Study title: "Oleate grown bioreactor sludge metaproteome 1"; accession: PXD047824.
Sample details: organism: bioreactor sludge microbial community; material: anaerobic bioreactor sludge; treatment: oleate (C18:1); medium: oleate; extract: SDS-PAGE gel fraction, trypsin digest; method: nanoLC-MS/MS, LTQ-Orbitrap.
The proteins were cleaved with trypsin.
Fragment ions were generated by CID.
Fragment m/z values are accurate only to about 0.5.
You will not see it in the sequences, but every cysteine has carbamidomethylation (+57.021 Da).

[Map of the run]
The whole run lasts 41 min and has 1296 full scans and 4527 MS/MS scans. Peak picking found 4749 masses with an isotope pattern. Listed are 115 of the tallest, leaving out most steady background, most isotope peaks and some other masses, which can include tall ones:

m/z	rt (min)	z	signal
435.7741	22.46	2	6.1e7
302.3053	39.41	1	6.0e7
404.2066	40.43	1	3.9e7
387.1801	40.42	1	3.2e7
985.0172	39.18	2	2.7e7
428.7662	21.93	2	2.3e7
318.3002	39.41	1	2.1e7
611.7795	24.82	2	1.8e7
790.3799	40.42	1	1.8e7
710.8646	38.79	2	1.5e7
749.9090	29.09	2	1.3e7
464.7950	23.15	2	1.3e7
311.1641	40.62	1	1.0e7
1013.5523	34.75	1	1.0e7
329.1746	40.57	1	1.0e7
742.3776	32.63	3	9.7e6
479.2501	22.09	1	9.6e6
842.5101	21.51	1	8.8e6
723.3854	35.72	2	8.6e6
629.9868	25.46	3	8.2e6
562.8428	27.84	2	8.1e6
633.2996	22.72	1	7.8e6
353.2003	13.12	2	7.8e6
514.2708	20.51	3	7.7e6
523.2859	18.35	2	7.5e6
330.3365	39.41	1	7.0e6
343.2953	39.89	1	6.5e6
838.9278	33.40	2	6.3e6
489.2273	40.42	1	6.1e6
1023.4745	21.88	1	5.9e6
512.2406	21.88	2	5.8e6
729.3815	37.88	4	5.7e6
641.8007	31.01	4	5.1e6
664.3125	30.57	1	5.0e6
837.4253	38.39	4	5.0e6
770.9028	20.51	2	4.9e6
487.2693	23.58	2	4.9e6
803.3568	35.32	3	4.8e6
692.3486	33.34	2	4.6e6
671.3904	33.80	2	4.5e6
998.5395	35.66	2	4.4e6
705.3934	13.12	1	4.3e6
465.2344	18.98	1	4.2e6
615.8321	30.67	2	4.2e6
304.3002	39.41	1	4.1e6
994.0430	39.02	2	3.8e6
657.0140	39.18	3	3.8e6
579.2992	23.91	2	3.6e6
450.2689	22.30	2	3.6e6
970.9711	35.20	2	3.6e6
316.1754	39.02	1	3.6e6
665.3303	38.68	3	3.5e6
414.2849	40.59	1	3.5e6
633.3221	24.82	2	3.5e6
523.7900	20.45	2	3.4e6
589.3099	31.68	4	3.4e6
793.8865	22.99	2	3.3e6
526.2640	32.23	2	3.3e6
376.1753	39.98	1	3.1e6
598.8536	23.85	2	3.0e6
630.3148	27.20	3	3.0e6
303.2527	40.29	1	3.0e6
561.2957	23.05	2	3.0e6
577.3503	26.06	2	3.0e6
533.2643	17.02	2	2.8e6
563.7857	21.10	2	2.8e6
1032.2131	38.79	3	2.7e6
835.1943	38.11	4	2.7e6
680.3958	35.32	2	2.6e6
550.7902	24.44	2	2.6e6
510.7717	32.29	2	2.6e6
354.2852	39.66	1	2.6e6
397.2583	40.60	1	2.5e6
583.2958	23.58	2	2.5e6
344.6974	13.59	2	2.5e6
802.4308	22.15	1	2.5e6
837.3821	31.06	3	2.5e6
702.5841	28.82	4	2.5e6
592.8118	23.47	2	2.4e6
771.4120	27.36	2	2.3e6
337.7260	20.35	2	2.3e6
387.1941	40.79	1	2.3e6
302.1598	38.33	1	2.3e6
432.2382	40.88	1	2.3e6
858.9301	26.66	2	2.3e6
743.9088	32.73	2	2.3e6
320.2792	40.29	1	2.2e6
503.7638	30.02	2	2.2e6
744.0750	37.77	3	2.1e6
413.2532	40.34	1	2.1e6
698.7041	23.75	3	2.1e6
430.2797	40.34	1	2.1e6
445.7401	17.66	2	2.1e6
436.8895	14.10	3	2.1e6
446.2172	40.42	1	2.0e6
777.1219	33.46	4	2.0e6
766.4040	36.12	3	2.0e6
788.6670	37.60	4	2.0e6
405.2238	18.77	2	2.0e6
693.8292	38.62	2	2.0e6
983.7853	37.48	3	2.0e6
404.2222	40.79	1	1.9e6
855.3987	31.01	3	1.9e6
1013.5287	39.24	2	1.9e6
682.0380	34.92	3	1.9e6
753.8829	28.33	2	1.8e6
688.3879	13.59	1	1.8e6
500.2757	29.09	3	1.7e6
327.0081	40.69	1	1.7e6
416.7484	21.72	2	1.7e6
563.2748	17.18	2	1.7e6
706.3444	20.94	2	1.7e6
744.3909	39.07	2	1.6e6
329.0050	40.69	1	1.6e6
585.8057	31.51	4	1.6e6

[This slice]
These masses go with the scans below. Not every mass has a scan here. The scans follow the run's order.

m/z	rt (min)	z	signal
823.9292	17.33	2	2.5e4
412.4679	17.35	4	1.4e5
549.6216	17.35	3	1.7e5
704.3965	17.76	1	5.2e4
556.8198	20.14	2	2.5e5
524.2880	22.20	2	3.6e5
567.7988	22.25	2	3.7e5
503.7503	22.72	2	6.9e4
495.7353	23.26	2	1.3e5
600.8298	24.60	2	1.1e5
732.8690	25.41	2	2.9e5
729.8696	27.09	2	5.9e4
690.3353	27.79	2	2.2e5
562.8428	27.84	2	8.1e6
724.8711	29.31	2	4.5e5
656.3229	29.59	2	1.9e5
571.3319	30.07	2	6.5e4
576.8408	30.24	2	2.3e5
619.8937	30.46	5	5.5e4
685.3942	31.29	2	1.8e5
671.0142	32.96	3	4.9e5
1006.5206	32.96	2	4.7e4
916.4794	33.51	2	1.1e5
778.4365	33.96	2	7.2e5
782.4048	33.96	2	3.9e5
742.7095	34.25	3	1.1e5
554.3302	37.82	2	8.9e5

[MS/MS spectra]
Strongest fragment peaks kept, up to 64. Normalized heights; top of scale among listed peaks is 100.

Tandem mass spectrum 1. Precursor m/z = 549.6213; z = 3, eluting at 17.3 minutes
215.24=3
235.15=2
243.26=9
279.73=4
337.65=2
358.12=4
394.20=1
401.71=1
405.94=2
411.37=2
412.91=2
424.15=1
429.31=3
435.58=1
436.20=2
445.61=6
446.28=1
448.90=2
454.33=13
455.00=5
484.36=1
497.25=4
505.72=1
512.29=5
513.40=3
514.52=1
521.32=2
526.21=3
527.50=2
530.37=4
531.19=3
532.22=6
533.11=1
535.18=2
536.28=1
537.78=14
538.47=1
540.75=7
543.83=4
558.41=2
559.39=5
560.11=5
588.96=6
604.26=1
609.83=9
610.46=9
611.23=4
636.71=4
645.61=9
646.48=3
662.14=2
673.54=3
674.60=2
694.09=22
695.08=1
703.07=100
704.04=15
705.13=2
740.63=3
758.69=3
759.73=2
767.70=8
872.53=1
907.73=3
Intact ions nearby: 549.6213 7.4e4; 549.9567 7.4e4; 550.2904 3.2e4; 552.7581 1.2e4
Peak identities: y5 558.41, y6 673.54, y7²⁺ 405.94, y8 907.73, y8²⁺ 454.33, y10²⁺ 559.39, y11²⁺ 609.83, y12²⁺ 645.61, y13²⁺ 703.07, y14²⁺ 767.70, b2 243.26, b3 358.12, b4 429.31, b5 530.37, b7 740.63, y13-H2O²⁺ 694.09
First choice: IEDATPIPHDGTKPR - 99%

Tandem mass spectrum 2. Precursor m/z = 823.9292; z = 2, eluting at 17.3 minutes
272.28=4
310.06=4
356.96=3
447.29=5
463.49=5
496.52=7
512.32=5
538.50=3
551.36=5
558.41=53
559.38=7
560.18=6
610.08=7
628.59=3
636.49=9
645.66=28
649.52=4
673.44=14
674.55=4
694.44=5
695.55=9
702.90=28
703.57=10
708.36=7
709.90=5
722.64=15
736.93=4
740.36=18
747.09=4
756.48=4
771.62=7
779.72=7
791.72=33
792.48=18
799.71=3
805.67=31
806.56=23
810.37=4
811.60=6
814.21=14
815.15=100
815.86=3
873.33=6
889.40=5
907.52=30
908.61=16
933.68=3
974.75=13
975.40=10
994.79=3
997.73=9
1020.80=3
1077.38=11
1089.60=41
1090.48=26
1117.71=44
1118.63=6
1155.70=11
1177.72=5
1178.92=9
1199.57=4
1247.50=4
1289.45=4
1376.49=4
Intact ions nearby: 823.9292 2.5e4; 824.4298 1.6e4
Same neutral mass as scan 1, in a different charge state and at about the same time. Shared peaks include scan 1's b7, y5, y6, y8, y11²⁺, y12²⁺ and y13²⁺.
Peak identities: y2 272.28, y5 558.41, y6 673.44, y8 907.52, y10 1117.71, y11²⁺ 610.08, y12²⁺ 645.66, y13²⁺ 702.90, b7 740.36, b9 974.75, b10 1089.60, y12-H2O²⁺ 636.49, b5-H2O 512.32, precursor-H2O²⁺ 815.15, y6 13C 674.55, y8 13C 908.61, b10 13C 1090.48
First choice: IEDATPIPHDGTKPR - 99%

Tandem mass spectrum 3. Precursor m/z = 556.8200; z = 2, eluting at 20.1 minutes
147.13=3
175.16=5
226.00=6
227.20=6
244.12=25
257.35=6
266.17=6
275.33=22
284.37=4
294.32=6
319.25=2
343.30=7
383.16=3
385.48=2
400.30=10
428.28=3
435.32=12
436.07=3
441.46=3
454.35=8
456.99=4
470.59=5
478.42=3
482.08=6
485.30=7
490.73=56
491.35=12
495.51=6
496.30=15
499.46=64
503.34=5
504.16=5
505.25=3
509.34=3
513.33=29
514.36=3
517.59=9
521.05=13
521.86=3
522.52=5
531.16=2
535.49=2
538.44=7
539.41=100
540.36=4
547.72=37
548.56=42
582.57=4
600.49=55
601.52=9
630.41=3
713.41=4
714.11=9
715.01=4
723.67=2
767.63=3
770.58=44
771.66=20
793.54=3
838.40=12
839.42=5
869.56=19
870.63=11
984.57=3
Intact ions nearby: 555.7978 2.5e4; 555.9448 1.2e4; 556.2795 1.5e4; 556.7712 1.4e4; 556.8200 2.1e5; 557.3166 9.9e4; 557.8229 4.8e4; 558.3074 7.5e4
Peak identities: y1 147.13, y2 275.33, y4 503.34, y5 600.49, y7 770.58, y8 869.56, y8²⁺ 435.32, y9²⁺ 499.46, b2 244.12, b3 343.30, b4 400.30, b5 513.33, b8 838.40, y2-H2O 257.35, b4-NH3 383.16, b5-NH3 496.30, precursor-H2O²⁺ 547.72, b5 13C 514.36, y5 13C 601.52, y7 13C 771.66, b8 13C 839.42, y8 13C 870.63
First choice: DQVGIPLDKK - 99%

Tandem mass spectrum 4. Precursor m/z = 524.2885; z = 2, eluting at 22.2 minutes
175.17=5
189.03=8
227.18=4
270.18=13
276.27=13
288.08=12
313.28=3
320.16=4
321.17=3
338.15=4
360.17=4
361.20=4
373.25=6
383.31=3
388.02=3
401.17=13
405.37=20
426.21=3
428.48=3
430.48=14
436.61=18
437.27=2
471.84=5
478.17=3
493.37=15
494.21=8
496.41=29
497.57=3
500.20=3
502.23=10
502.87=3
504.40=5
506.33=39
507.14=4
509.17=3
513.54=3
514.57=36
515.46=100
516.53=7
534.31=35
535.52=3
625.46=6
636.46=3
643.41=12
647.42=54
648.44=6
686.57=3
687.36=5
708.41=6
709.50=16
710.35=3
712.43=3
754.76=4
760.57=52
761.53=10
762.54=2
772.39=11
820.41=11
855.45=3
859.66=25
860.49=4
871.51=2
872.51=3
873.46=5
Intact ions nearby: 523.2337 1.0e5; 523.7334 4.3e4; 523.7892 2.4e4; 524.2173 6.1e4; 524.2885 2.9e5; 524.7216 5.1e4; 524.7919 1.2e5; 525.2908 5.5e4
Peak identities: y1 175.17, y2 276.27, y3 405.37, y4 534.31, y5 647.42, y6 760.57, y7 859.66, y7²⁺ 430.48, b2 189.03, b3 288.08, b4 401.17, b6 643.41, b7 772.39, b8 873.46, b3-H2O 270.18, b4-H2O 383.31, b5-H2O 496.41, b6-H2O 625.46, b8-H2O 855.45, precursor-H2O²⁺ 515.46, b5-H2O 13C 497.57, y5 13C 648.44, y6 13C 761.53, y7 13C 860.49
First choice: TSVLLEETR - 99%

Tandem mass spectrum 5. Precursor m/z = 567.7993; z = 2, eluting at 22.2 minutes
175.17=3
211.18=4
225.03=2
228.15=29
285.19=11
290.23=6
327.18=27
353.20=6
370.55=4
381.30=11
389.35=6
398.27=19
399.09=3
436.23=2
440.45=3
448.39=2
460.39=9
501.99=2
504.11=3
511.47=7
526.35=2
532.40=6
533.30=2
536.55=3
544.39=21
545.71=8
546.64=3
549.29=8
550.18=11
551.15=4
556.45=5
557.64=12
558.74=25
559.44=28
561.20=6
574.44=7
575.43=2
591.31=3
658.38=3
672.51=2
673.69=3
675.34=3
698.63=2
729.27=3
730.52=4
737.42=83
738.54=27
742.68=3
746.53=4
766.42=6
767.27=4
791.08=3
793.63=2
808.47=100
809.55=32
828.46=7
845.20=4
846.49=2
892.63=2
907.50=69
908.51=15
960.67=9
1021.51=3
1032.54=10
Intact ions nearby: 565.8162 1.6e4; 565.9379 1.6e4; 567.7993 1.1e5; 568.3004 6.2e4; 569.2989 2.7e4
Peak identities: y1 175.17, y2 290.23, y3 389.35, y4 460.39, y5 574.44, y6 737.42, y7 808.47, y8 907.50, y9 1021.51, b2 228.15, b3 327.18, b4 398.27, b6 675.34, b7 746.53, b9 960.67, y5-H2O 556.45, b2-NH3 211.18, b4-NH3 381.30, b5-NH3 544.39, b6-NH3 658.38, b8-NH3 828.46, precursor-H2O²⁺ 558.74, b4 13C 399.09, y5 13C 575.43, y6 13C 738.54, y7 13C 809.55, y8 13C 908.51
First choice: INVAYNAVDR - 99%

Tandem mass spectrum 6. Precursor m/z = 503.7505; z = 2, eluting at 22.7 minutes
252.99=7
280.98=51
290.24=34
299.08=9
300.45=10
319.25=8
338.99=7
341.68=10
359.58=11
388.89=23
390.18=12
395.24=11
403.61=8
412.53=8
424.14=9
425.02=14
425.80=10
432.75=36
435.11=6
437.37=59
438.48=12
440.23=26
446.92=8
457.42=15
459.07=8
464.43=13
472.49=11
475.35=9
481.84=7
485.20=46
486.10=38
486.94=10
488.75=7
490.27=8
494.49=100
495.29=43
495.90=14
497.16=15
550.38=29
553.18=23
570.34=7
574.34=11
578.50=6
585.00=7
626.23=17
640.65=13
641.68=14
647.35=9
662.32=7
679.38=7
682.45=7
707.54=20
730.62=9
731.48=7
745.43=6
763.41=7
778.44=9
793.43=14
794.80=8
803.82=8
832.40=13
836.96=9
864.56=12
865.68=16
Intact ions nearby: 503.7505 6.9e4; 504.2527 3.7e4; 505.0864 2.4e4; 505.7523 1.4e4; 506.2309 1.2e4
Peak identities: y2 290.24, y3 437.37, y4 550.38, y5 679.38, y6 793.43, y7 864.56, y7²⁺ 432.75, b5 457.42, b6 570.34, b8 832.40, y5-NH3 662.32, b5-NH3 440.23, precursor-H2O²⁺ 494.49, y3 13C 438.48
First choice: AAANELFDR - 99%

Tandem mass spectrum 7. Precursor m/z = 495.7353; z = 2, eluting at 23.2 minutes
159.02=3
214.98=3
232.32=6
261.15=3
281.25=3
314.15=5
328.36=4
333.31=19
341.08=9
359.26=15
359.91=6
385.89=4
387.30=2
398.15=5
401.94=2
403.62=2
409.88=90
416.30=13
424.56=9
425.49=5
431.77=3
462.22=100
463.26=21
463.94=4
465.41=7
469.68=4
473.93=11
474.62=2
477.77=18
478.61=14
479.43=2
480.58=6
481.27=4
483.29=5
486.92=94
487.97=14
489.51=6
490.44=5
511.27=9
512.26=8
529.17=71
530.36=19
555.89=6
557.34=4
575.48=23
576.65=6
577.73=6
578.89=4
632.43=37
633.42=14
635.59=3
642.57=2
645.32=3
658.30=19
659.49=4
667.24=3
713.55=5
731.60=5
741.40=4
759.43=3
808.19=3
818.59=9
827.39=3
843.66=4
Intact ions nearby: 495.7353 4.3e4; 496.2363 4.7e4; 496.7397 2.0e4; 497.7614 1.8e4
Peak identities: y2 232.32, y3 333.31, y4 462.22, y5 575.48, y6 632.43, y7 818.59, y7²⁺ 409.88, b3 359.26, b4 416.30, b5 529.17, b6 658.30, b7 759.43, y5-H2O 557.34, b3-H2O 341.08, b5-H2O 511.27, b7-H2O 741.40, precursor-H2O²⁺ 486.92, y4 13C 463.26, b5 13C 530.36, y5 13C 576.65, y6 13C 633.42, b6 13C 659.49
First choice: GDWGIETGR - 99%

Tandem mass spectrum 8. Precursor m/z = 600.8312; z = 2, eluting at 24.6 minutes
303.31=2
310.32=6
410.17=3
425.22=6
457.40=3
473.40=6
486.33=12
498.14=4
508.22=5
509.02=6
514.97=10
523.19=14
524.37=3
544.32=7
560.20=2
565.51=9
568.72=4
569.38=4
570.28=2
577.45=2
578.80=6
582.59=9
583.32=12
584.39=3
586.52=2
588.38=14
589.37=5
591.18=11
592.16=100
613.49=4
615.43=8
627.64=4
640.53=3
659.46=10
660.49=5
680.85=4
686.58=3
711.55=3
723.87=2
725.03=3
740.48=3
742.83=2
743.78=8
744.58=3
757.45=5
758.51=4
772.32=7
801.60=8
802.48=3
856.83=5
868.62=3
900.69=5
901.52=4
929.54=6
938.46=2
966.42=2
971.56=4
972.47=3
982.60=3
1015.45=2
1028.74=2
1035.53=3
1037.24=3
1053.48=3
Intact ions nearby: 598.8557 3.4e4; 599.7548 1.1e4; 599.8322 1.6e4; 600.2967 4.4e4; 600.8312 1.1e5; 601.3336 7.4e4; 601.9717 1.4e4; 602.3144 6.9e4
Peak identities: y3 303.31, y5 473.40, y6 544.32, y7 615.43, y8 686.58, b6-NH3 569.38, b11-NH3 938.46, precursor-H2O²⁺ 592.16
First choice: QSELGAAAGLGVK - 99%

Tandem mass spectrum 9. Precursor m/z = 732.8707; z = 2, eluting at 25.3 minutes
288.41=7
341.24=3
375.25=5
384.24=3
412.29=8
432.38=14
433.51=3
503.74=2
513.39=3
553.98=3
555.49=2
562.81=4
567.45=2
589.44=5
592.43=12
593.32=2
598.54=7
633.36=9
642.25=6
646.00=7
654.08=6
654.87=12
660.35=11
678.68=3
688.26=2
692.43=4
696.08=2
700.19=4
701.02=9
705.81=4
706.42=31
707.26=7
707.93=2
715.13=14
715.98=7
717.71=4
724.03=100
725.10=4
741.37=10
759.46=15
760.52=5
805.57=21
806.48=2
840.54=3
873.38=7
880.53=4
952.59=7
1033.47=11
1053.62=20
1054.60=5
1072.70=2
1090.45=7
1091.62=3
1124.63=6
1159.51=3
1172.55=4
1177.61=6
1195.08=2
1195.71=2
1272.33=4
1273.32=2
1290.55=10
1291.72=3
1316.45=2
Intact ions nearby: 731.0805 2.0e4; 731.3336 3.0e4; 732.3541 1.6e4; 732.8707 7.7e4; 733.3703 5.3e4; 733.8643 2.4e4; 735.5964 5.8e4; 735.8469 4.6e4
Peak identities: y2 288.41, y3 375.25, y4 432.38, y5 592.43, y6 706.42, y7 805.57, y8 952.59, y9 1053.62, y10 1124.63, y10²⁺ 562.81, y11 1195.71, y11²⁺ 598.54, y12²⁺ 654.87, b4 341.24, b5 412.29, b6 513.39, b7 660.35, b8 759.46, b9 873.38, b10 1033.47, b11 1090.45, b13 1290.55, b8-H2O 741.37, b11-H2O 1072.70, b12-H2O 1159.51, a5 384.24, precursor-H2O²⁺ 724.03, y4 13C 433.51, y5 13C 593.32, y6 13C 707.26, b8 13C 760.52, y7 13C 806.48, y9 13C 1054.60, b11 13C 1091.62
First choice: GVLAATM(ox)VNCGSLR - 99%

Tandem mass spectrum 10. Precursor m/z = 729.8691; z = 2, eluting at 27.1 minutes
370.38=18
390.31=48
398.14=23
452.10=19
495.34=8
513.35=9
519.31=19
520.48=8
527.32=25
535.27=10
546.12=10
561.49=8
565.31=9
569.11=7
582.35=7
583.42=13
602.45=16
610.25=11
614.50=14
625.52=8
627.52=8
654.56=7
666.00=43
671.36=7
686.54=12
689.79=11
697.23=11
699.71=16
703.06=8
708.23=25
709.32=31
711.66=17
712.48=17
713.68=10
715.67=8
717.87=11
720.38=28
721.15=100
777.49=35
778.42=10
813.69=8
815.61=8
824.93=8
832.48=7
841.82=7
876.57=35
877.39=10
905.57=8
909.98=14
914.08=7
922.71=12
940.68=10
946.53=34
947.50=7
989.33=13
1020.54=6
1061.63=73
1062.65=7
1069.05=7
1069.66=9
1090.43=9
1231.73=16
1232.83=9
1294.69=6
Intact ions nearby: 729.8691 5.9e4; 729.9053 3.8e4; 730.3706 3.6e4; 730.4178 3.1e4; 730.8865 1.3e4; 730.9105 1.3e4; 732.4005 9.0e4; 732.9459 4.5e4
Peak identities: y4 390.31, y5 519.31, y8 832.48, y9 946.53, y10 1061.63, y12 1231.73, y13²⁺ 666.00, b6 513.35, b7 627.52, b11 1069.66, y8-NH3 815.61, b6-H2O 495.34, b7-NH3 610.25, b14-H2O 1294.69, a5 370.38, precursor-H2O²⁺ 721.15, y5 13C 520.48, y9 13C 947.50, y10 13C 1062.65, y12 13C 1232.83
First choice: AGVGIDNVDVEAATK - 90%

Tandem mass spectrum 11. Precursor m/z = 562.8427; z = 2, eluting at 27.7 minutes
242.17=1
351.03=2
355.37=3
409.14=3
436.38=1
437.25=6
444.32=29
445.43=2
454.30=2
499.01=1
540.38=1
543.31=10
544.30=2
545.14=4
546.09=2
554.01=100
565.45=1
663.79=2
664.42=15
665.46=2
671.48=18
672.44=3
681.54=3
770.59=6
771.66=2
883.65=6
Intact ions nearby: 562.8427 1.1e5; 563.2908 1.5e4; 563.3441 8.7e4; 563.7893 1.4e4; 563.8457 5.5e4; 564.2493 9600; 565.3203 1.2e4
Peak identities: y4 444.32, y5 543.31, y6 671.48, y7 770.59, y8 883.65, b3 355.37, b4 454.30, b6 681.54, b4-H2O 436.38, b4-NH3 437.25, b5-NH3 565.45, b6-NH3 664.42, precursor-H2O²⁺ 554.01, y4 13C 445.43, y5 13C 544.30, b6-NH3 13C 665.46, y6 13C 672.44, y7 13C 771.66
First choice: QLLVQVPTAR - 99%

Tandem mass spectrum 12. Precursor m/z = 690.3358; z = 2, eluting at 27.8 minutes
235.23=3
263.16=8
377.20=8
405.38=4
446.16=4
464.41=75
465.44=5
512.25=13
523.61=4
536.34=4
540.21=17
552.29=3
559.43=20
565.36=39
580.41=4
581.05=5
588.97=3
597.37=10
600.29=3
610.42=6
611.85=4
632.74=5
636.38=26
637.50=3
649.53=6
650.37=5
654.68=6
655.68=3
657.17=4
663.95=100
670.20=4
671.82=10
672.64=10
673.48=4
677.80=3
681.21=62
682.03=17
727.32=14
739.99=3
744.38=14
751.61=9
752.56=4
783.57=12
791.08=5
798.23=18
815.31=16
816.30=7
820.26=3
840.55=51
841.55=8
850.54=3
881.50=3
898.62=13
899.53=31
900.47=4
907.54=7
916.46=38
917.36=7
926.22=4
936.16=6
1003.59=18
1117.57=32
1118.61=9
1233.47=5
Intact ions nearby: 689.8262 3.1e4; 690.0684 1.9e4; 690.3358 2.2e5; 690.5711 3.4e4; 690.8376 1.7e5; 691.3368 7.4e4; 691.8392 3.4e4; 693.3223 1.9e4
Peak identities: y4 464.41, y5 565.36, y6 636.38, y7 783.57, y8 840.55, y9 1003.59, y10 1117.57, y10²⁺ 559.43, b2 263.16, b3 377.20, b4 540.21, b5 597.37, b6 744.38, b7 815.31, b8 916.46, b11 1233.47, b5-NH3 580.41, b6-NH3 727.32, b7-NH3 798.23, b8-H2O 898.62, b8-NH3 899.53, a2 235.23, a4 512.25, precursor-H2O²⁺ 681.21, y4 13C 465.44, y6 13C 637.50, b7 13C 816.30, y8 13C 841.55, b8-NH3 13C 900.47, b8 13C 917.36, y10 13C 1118.61
First choice: YVNYGFATPGYK - 99%

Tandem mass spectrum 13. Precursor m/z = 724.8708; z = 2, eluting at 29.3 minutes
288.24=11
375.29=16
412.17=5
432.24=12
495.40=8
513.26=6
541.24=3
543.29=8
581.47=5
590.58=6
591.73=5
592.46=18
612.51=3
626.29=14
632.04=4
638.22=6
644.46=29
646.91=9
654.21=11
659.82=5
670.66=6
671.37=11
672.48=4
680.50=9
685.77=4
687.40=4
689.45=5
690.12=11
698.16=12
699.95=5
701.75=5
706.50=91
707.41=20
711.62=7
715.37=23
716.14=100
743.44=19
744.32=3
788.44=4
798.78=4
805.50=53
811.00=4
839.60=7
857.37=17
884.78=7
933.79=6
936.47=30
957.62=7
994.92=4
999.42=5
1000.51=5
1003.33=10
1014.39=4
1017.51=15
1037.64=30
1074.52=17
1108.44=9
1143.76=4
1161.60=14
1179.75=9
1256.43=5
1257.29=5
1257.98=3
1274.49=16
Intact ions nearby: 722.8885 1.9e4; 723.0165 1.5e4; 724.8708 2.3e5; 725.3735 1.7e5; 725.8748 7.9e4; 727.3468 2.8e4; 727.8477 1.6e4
Compared with scan 9, the neutral mass is about 16.00 Da lighter. Recurring here: that scan's b5, b6, y2, y3, y4, y5, y6 and y7. Moved by the same mass: that scan's b7 to 644.46, b8 to 743.44, b9 to 857.37, b10 to 1017.51, b11 to 1074.52.
Peak identities: y2 288.24, y3 375.29, y4 432.24, y5 592.46, y6 706.50, y7 805.50, y8 936.47, y9 1037.64, y10 1108.44, y11 1179.75, y12²⁺ 646.91, b5 412.17, b6 513.26, b7 644.46, b8 743.44, b9 857.37, b10 1017.51, b11 1074.52, b12 1161.60, b13 1274.49, y6-NH3 689.45, y7-NH3 788.44, b6-H2O 495.40, b7-H2O 626.29, b9-H2O 839.60, b10-H2O 999.42, b10-NH3 1000.51, precursor-H2O²⁺ 716.14, y6 13C 707.41, b8 13C 744.32
First choice: GVLAATMVNCGSLR - 99%

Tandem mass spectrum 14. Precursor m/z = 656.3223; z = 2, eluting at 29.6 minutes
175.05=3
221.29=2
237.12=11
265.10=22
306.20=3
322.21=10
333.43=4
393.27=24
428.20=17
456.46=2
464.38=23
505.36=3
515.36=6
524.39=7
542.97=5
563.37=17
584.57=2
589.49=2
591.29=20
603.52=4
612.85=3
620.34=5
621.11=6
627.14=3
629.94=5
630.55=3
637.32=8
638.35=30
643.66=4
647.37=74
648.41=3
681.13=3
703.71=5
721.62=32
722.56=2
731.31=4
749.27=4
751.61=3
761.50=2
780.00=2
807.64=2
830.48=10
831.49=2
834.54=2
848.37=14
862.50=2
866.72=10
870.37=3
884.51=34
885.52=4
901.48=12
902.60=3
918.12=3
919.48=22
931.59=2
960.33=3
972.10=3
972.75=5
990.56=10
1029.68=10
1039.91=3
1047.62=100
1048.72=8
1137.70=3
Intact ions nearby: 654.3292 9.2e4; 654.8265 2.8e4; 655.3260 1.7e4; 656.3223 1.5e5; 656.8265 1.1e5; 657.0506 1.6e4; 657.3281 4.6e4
Peak identities: y1 175.05, y2 322.21, y3 393.27, y4 464.38, y5 563.37, y7 721.62, y8 884.51, y9 1047.62, y9²⁺ 524.39, b2 265.10, b3 428.20, b4 591.29, b6 749.27, b7 848.37, b8 919.48, b9 990.56, b10 1137.70, b6-H2O 731.31, b7-H2O 830.48, b8-H2O 901.48, a2 237.12, a5 620.34, precursor-H2O²⁺ 647.37, y7 13C 722.56, b7-H2O 13C 831.49, y8 13C 885.52, b8-H2O 13C 902.60, y9 13C 1048.72
First choice: TYYYGTVAAFR - 99%

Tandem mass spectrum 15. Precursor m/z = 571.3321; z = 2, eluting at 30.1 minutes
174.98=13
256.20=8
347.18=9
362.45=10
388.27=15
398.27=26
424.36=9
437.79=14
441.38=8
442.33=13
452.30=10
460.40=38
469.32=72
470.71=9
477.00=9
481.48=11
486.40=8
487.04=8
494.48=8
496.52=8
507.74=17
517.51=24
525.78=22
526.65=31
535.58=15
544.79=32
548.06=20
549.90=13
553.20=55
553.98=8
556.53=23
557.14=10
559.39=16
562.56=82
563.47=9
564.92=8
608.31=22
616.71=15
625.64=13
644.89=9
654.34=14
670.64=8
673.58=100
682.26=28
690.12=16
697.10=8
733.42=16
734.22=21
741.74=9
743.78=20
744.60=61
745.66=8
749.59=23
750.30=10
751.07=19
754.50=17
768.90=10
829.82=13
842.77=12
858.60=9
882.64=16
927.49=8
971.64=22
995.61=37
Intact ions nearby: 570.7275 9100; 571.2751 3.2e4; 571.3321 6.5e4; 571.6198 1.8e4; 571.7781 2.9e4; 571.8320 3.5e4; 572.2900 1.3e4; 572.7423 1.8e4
Peak identities: y4 388.27, y5 517.51, y7 673.58, y8 744.60, y10 971.64, y10²⁺ 486.40, b4 398.27, b5 469.32, b7 625.64, b8 754.50, b10 882.64, b11 995.61, b5-NH3 452.30, a5 441.38, precursor-H2O²⁺ 562.56, y8 13C 745.66
First choice: AVNLAGVEGALK - 99%

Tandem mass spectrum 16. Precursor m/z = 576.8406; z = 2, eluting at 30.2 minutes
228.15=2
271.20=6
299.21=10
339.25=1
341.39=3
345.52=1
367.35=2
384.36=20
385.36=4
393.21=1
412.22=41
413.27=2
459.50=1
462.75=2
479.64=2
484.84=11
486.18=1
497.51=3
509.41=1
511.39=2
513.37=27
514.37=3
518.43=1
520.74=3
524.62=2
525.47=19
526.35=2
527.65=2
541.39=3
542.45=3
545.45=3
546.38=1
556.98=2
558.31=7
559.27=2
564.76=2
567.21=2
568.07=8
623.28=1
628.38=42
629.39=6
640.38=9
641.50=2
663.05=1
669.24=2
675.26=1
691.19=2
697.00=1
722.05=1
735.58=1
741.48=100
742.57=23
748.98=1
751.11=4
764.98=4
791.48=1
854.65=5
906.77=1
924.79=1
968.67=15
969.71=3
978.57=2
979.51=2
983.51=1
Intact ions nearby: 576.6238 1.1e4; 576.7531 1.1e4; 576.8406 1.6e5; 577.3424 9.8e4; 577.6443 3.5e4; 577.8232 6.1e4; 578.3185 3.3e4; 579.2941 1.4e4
Peak identities: y5 513.37, y6 628.38, y7 741.48, y8 854.65, y10 968.67, y10²⁺ 484.84, b4 299.21, b5 412.22, b6 525.47, b7 640.38, b11 978.57, a5 384.36, precursor-H2O²⁺ 568.07, b5 13C 413.27, y5 13C 514.37, b6 13C 526.35, y6 13C 629.39, b7 13C 641.50, y7 13C 742.57, y10 13C 969.71
First choice: IAGGIIDPAGLR - 99%

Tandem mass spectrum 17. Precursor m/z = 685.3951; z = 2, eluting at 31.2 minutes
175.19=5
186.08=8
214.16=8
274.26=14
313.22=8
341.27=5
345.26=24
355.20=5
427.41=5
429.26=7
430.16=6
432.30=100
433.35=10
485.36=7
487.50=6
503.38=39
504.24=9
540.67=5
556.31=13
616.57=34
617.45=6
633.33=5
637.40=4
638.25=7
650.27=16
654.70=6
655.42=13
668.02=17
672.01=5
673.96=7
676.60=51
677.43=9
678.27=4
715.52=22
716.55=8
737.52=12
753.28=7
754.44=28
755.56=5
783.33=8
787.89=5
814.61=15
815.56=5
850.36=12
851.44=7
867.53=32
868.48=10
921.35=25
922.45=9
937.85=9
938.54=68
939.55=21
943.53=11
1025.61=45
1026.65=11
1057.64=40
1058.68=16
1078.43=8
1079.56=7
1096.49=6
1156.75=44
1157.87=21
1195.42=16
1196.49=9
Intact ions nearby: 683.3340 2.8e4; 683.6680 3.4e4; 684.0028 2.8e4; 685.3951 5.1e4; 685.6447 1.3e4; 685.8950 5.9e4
Peak identities: y1 175.19, y2 274.26, y3 345.26, y4 432.30, y5 503.38, y6 616.57, y7 715.52, y8 814.61, y9 943.53, y10 1057.64, y11 1156.75, b2 214.16, b3 313.22, b4 427.41, b5 556.31, b6 655.42, b7 754.44, b8 867.53, b9 938.54, b10 1025.61, y5-H2O 485.36, b6-H2O 637.40, b7-NH3 737.52, a2 186.08, precursor-H2O²⁺ 676.60, y4 13C 433.35, y5 13C 504.24, y6 13C 617.45, y7 13C 716.55, b7 13C 755.56, y8 13C 815.56, b8 13C 868.48, b9 13C 939.55, b10 13C 1026.65, y10 13C 1058.68, y11 13C 1157.87
First choice: NVVNEVVIASAVR - 99%

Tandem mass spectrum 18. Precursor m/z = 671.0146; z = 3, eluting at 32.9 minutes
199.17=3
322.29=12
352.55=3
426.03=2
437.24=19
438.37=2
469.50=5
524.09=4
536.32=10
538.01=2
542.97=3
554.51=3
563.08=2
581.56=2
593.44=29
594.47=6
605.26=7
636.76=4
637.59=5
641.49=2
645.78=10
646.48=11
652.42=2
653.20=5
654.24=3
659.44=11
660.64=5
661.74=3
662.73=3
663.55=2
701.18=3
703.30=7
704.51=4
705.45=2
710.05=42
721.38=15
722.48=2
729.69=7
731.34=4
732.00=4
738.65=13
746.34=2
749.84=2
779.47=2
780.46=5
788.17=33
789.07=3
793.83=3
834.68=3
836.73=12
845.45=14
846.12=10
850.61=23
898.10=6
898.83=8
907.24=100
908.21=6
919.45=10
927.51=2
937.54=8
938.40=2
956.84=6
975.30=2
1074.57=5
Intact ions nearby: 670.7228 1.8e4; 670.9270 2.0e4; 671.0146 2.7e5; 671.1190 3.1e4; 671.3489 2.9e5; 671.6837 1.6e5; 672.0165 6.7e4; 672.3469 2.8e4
Peak identities: y2 322.29, y3 437.24, y4 536.32, y5 593.44, y6 721.38, y8 937.54, y8²⁺ 469.50, y9²⁺ 542.97, y15²⁺ 907.24, b2 199.17, b5 554.51, b7 780.46, b8 927.51, b9 1074.57, b9²⁺ 538.01, b10²⁺ 581.56, b11²⁺ 645.78, b12²⁺ 710.05, b13²⁺ 738.65, b14²⁺ 788.17, b15²⁺ 845.45, b15-H2O²⁺ 836.73, y7 or y14²⁺ 850.61, b16²⁺ or y8-H2O 919.45, y3 13C 438.37, y5 13C 594.47, y6 13C 722.48, y8 13C 938.40
First choice: VVINKPEFFSEQGVDFR - 99%

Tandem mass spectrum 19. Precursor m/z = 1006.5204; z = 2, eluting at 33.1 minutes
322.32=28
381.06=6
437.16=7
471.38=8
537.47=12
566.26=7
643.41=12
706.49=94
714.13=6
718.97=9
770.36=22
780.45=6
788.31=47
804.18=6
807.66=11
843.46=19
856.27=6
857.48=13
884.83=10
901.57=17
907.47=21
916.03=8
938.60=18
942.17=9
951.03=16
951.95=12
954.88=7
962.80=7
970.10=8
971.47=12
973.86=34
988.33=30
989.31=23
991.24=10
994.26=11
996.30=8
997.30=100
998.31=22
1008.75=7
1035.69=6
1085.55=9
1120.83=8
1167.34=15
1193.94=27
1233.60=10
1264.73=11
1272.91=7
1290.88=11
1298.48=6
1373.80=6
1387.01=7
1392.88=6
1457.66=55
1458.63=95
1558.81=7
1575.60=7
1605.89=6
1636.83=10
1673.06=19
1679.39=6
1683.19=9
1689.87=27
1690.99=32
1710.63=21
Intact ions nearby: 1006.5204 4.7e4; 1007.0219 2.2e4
Peak identities: y2 322.32, y3 437.16, y8 938.60, y9 1085.55, y12 1458.63, y15²⁺ 907.47, b7 780.45, b11 1290.88, b15 1690.99, b5-NH3 537.47, b11-H2O 1272.91, b14-NH3 1558.81, b15-H2O 1673.06, precursor-H2O²⁺ 997.30
First choice: VVINKPEFFSEQ(deam)GVDFR - 25%; none of these - 75%

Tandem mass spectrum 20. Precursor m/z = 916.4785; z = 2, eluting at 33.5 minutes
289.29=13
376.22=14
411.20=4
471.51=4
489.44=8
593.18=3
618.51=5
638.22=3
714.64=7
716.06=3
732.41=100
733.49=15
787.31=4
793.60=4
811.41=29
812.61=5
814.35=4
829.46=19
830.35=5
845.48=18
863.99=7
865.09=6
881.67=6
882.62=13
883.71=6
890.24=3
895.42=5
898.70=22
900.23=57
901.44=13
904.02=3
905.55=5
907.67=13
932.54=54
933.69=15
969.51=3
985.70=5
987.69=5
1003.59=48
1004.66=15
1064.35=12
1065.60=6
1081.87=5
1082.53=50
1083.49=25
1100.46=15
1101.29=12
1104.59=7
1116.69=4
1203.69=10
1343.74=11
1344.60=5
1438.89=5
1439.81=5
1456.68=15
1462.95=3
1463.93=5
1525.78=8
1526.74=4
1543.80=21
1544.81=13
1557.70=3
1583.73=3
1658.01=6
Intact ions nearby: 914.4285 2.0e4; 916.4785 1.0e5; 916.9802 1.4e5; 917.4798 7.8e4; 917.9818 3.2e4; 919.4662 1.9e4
Peak identities: y3 289.29, y4 376.22, y5 489.44, y6 618.51, y7 732.41, y8 845.48, y9 932.54, y10 1003.59, y11 1116.69, y12 1203.69, b9 829.46, b11 987.69, b14 1343.74, b15 1456.68, b16 1543.80, b18 1658.01, b9-H2O 811.41, b10-H2O 882.62, b11-H2O 969.51, b12-H2O 1082.53, b15-H2O 1438.89, b15-NH3 1439.81, b16-H2O 1525.78, b17-NH3 1583.73, precursor-H2O²⁺ 907.67, y7 13C 733.49, b9-H2O 13C 812.61, b9 13C 830.35, b10-H2O 13C 883.71, y9 13C 933.69, y10 13C 1004.66, b12-H2O 13C 1083.49, b14 13C 1344.60, b16 13C 1544.81
First choice: NAAITASSIASINELSGGR - 99%

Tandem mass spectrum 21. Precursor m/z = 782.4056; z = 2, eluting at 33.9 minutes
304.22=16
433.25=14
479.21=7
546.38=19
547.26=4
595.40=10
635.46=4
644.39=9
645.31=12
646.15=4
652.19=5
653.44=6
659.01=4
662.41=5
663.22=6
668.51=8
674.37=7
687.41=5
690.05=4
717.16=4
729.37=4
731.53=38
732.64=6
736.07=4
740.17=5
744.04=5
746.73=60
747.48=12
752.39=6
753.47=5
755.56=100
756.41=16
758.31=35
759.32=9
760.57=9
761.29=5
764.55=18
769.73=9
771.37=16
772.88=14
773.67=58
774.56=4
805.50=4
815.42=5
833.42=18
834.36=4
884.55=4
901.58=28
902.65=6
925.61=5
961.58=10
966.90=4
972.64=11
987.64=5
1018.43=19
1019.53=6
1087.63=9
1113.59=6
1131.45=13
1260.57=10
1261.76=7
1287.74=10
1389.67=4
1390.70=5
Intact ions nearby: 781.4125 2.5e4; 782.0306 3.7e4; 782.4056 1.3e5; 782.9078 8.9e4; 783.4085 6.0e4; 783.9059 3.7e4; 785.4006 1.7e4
Peak identities: y2 304.22, y3 433.25, y4 546.38, y5 674.37, y6 731.53, y8 901.58, y9 972.64, y10 1087.63, y12 1287.74, y12²⁺ 644.39, b6 663.22, b8 833.42, b10 1018.43, b11 1131.45, b12 1260.57, b13 1389.67, y7-NH3 771.37, y8-NH3 884.55, b6-H2O 645.31, b7-H2O 758.31, b8-H2O 815.42, b11-H2O 1113.59, a8 805.50, precursor-H2O²⁺ 773.67, y4 13C 547.26, b6-H2O 13C 646.15, y6 13C 732.64, b7-H2O 13C 759.32, b8 13C 834.36, y8 13C 902.65, b10 13C 1019.53, b12 13C 1261.76
First choice: IYSLDALGGQIEER - 99%

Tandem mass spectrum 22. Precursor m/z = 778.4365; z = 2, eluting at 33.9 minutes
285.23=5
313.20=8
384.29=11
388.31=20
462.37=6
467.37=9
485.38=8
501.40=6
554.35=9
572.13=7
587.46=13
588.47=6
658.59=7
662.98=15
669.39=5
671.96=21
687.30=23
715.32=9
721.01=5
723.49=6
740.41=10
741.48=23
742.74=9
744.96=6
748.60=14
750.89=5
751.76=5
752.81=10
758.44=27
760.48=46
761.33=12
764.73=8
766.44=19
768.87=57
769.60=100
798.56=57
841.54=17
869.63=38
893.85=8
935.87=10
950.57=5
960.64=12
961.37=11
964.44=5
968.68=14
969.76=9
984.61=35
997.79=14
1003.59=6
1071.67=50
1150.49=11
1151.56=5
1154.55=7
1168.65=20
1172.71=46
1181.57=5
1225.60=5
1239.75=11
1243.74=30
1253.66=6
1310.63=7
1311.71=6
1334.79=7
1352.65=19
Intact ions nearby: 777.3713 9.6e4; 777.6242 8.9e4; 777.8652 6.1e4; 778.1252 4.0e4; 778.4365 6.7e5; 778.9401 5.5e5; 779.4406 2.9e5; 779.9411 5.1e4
Peak identities: y4 388.31, y5 501.40, y8 798.56, y9 869.63, y10 984.61, y11 1071.67, y12 1172.71, y13 1243.74, y14²⁺ 671.96, b3 313.20, b4 384.29, b5 485.38, b7 687.30, b8 758.44, b10 968.68, b12 1168.65, b13 1239.75, b14 1352.65, y14-H2O²⁺ 662.98, b5-H2O 467.37, b6-H2O 554.35, b7-H2O 669.39, b8-H2O 740.41, b8-NH3 741.48, b10-H2O 950.57, b14-H2O 1334.79, a3 285.23, precursor-H2O²⁺ 769.60, b10 13C 969.76
First choice: VNVATSDAPLSIALGK - 99%

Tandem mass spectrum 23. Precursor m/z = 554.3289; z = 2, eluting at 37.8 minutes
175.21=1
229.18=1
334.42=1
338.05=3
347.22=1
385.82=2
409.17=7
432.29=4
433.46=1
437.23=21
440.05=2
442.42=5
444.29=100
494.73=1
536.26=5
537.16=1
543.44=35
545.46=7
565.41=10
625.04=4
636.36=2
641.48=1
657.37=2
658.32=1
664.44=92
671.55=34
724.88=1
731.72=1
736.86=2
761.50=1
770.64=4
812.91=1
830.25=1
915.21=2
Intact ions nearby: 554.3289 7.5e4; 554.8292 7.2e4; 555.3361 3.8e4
Against scan 11, the neutral mass is about 17.03 Da lighter. Recurring here: that scan's y4, y5, y6 and y7. Shifted by that mass: scan 11's b3 to 338.05, b4 to 437.23, b6 to 664.44.
Peak identities: y4 444.29, y5 543.44, y6 671.55, y7 770.64, y7²⁺ 385.82, y8²⁺ 442.42, b3 338.05, b4 437.23, b5 565.41, b6 664.44, a4 409.17, precursor-H2O²⁺ 545.46
First choice: (pyro)-QLLVQVPTAR - 99%

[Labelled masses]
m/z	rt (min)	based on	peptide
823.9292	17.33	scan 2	IEDATPIPHDGTKPR
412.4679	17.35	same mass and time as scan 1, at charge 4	IEDATPIPHDGTKPR
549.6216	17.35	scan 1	IEDATPIPHDGTKPR
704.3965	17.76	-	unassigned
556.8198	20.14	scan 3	DQVGIPLDKK
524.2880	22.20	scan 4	TSVLLEETR
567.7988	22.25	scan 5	INVAYNAVDR
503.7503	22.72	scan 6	AAANELFDR
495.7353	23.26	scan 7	GDWGIETGR
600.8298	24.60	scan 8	QSELGAAAGLGVK
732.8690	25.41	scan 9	GVLAATM(ox)VNCGSLR
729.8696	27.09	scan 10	AGVGIDNVDVEAATK
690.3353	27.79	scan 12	YVNYGFATPGYK
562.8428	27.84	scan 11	QLLVQVPTAR
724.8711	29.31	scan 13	GVLAATMVNCGSLR
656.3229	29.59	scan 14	TYYYGTVAAFR
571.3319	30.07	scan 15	AVNLAGVEGALK
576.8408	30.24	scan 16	IAGGIIDPAGLR
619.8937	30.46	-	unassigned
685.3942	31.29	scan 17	NVVNEVVIASAVR
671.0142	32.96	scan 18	VVINKPEFFSEQGVDFR
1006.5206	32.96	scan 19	VVINKPEFFSEQ(deam)GVDFR (only a guess)
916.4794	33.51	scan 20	NAAITASSIASINELSGGR
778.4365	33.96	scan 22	VNVATSDAPLSIALGK
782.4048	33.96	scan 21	IYSLDALGGQIEER
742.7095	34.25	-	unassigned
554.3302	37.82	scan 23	(pyro)-QLLVQVPTAR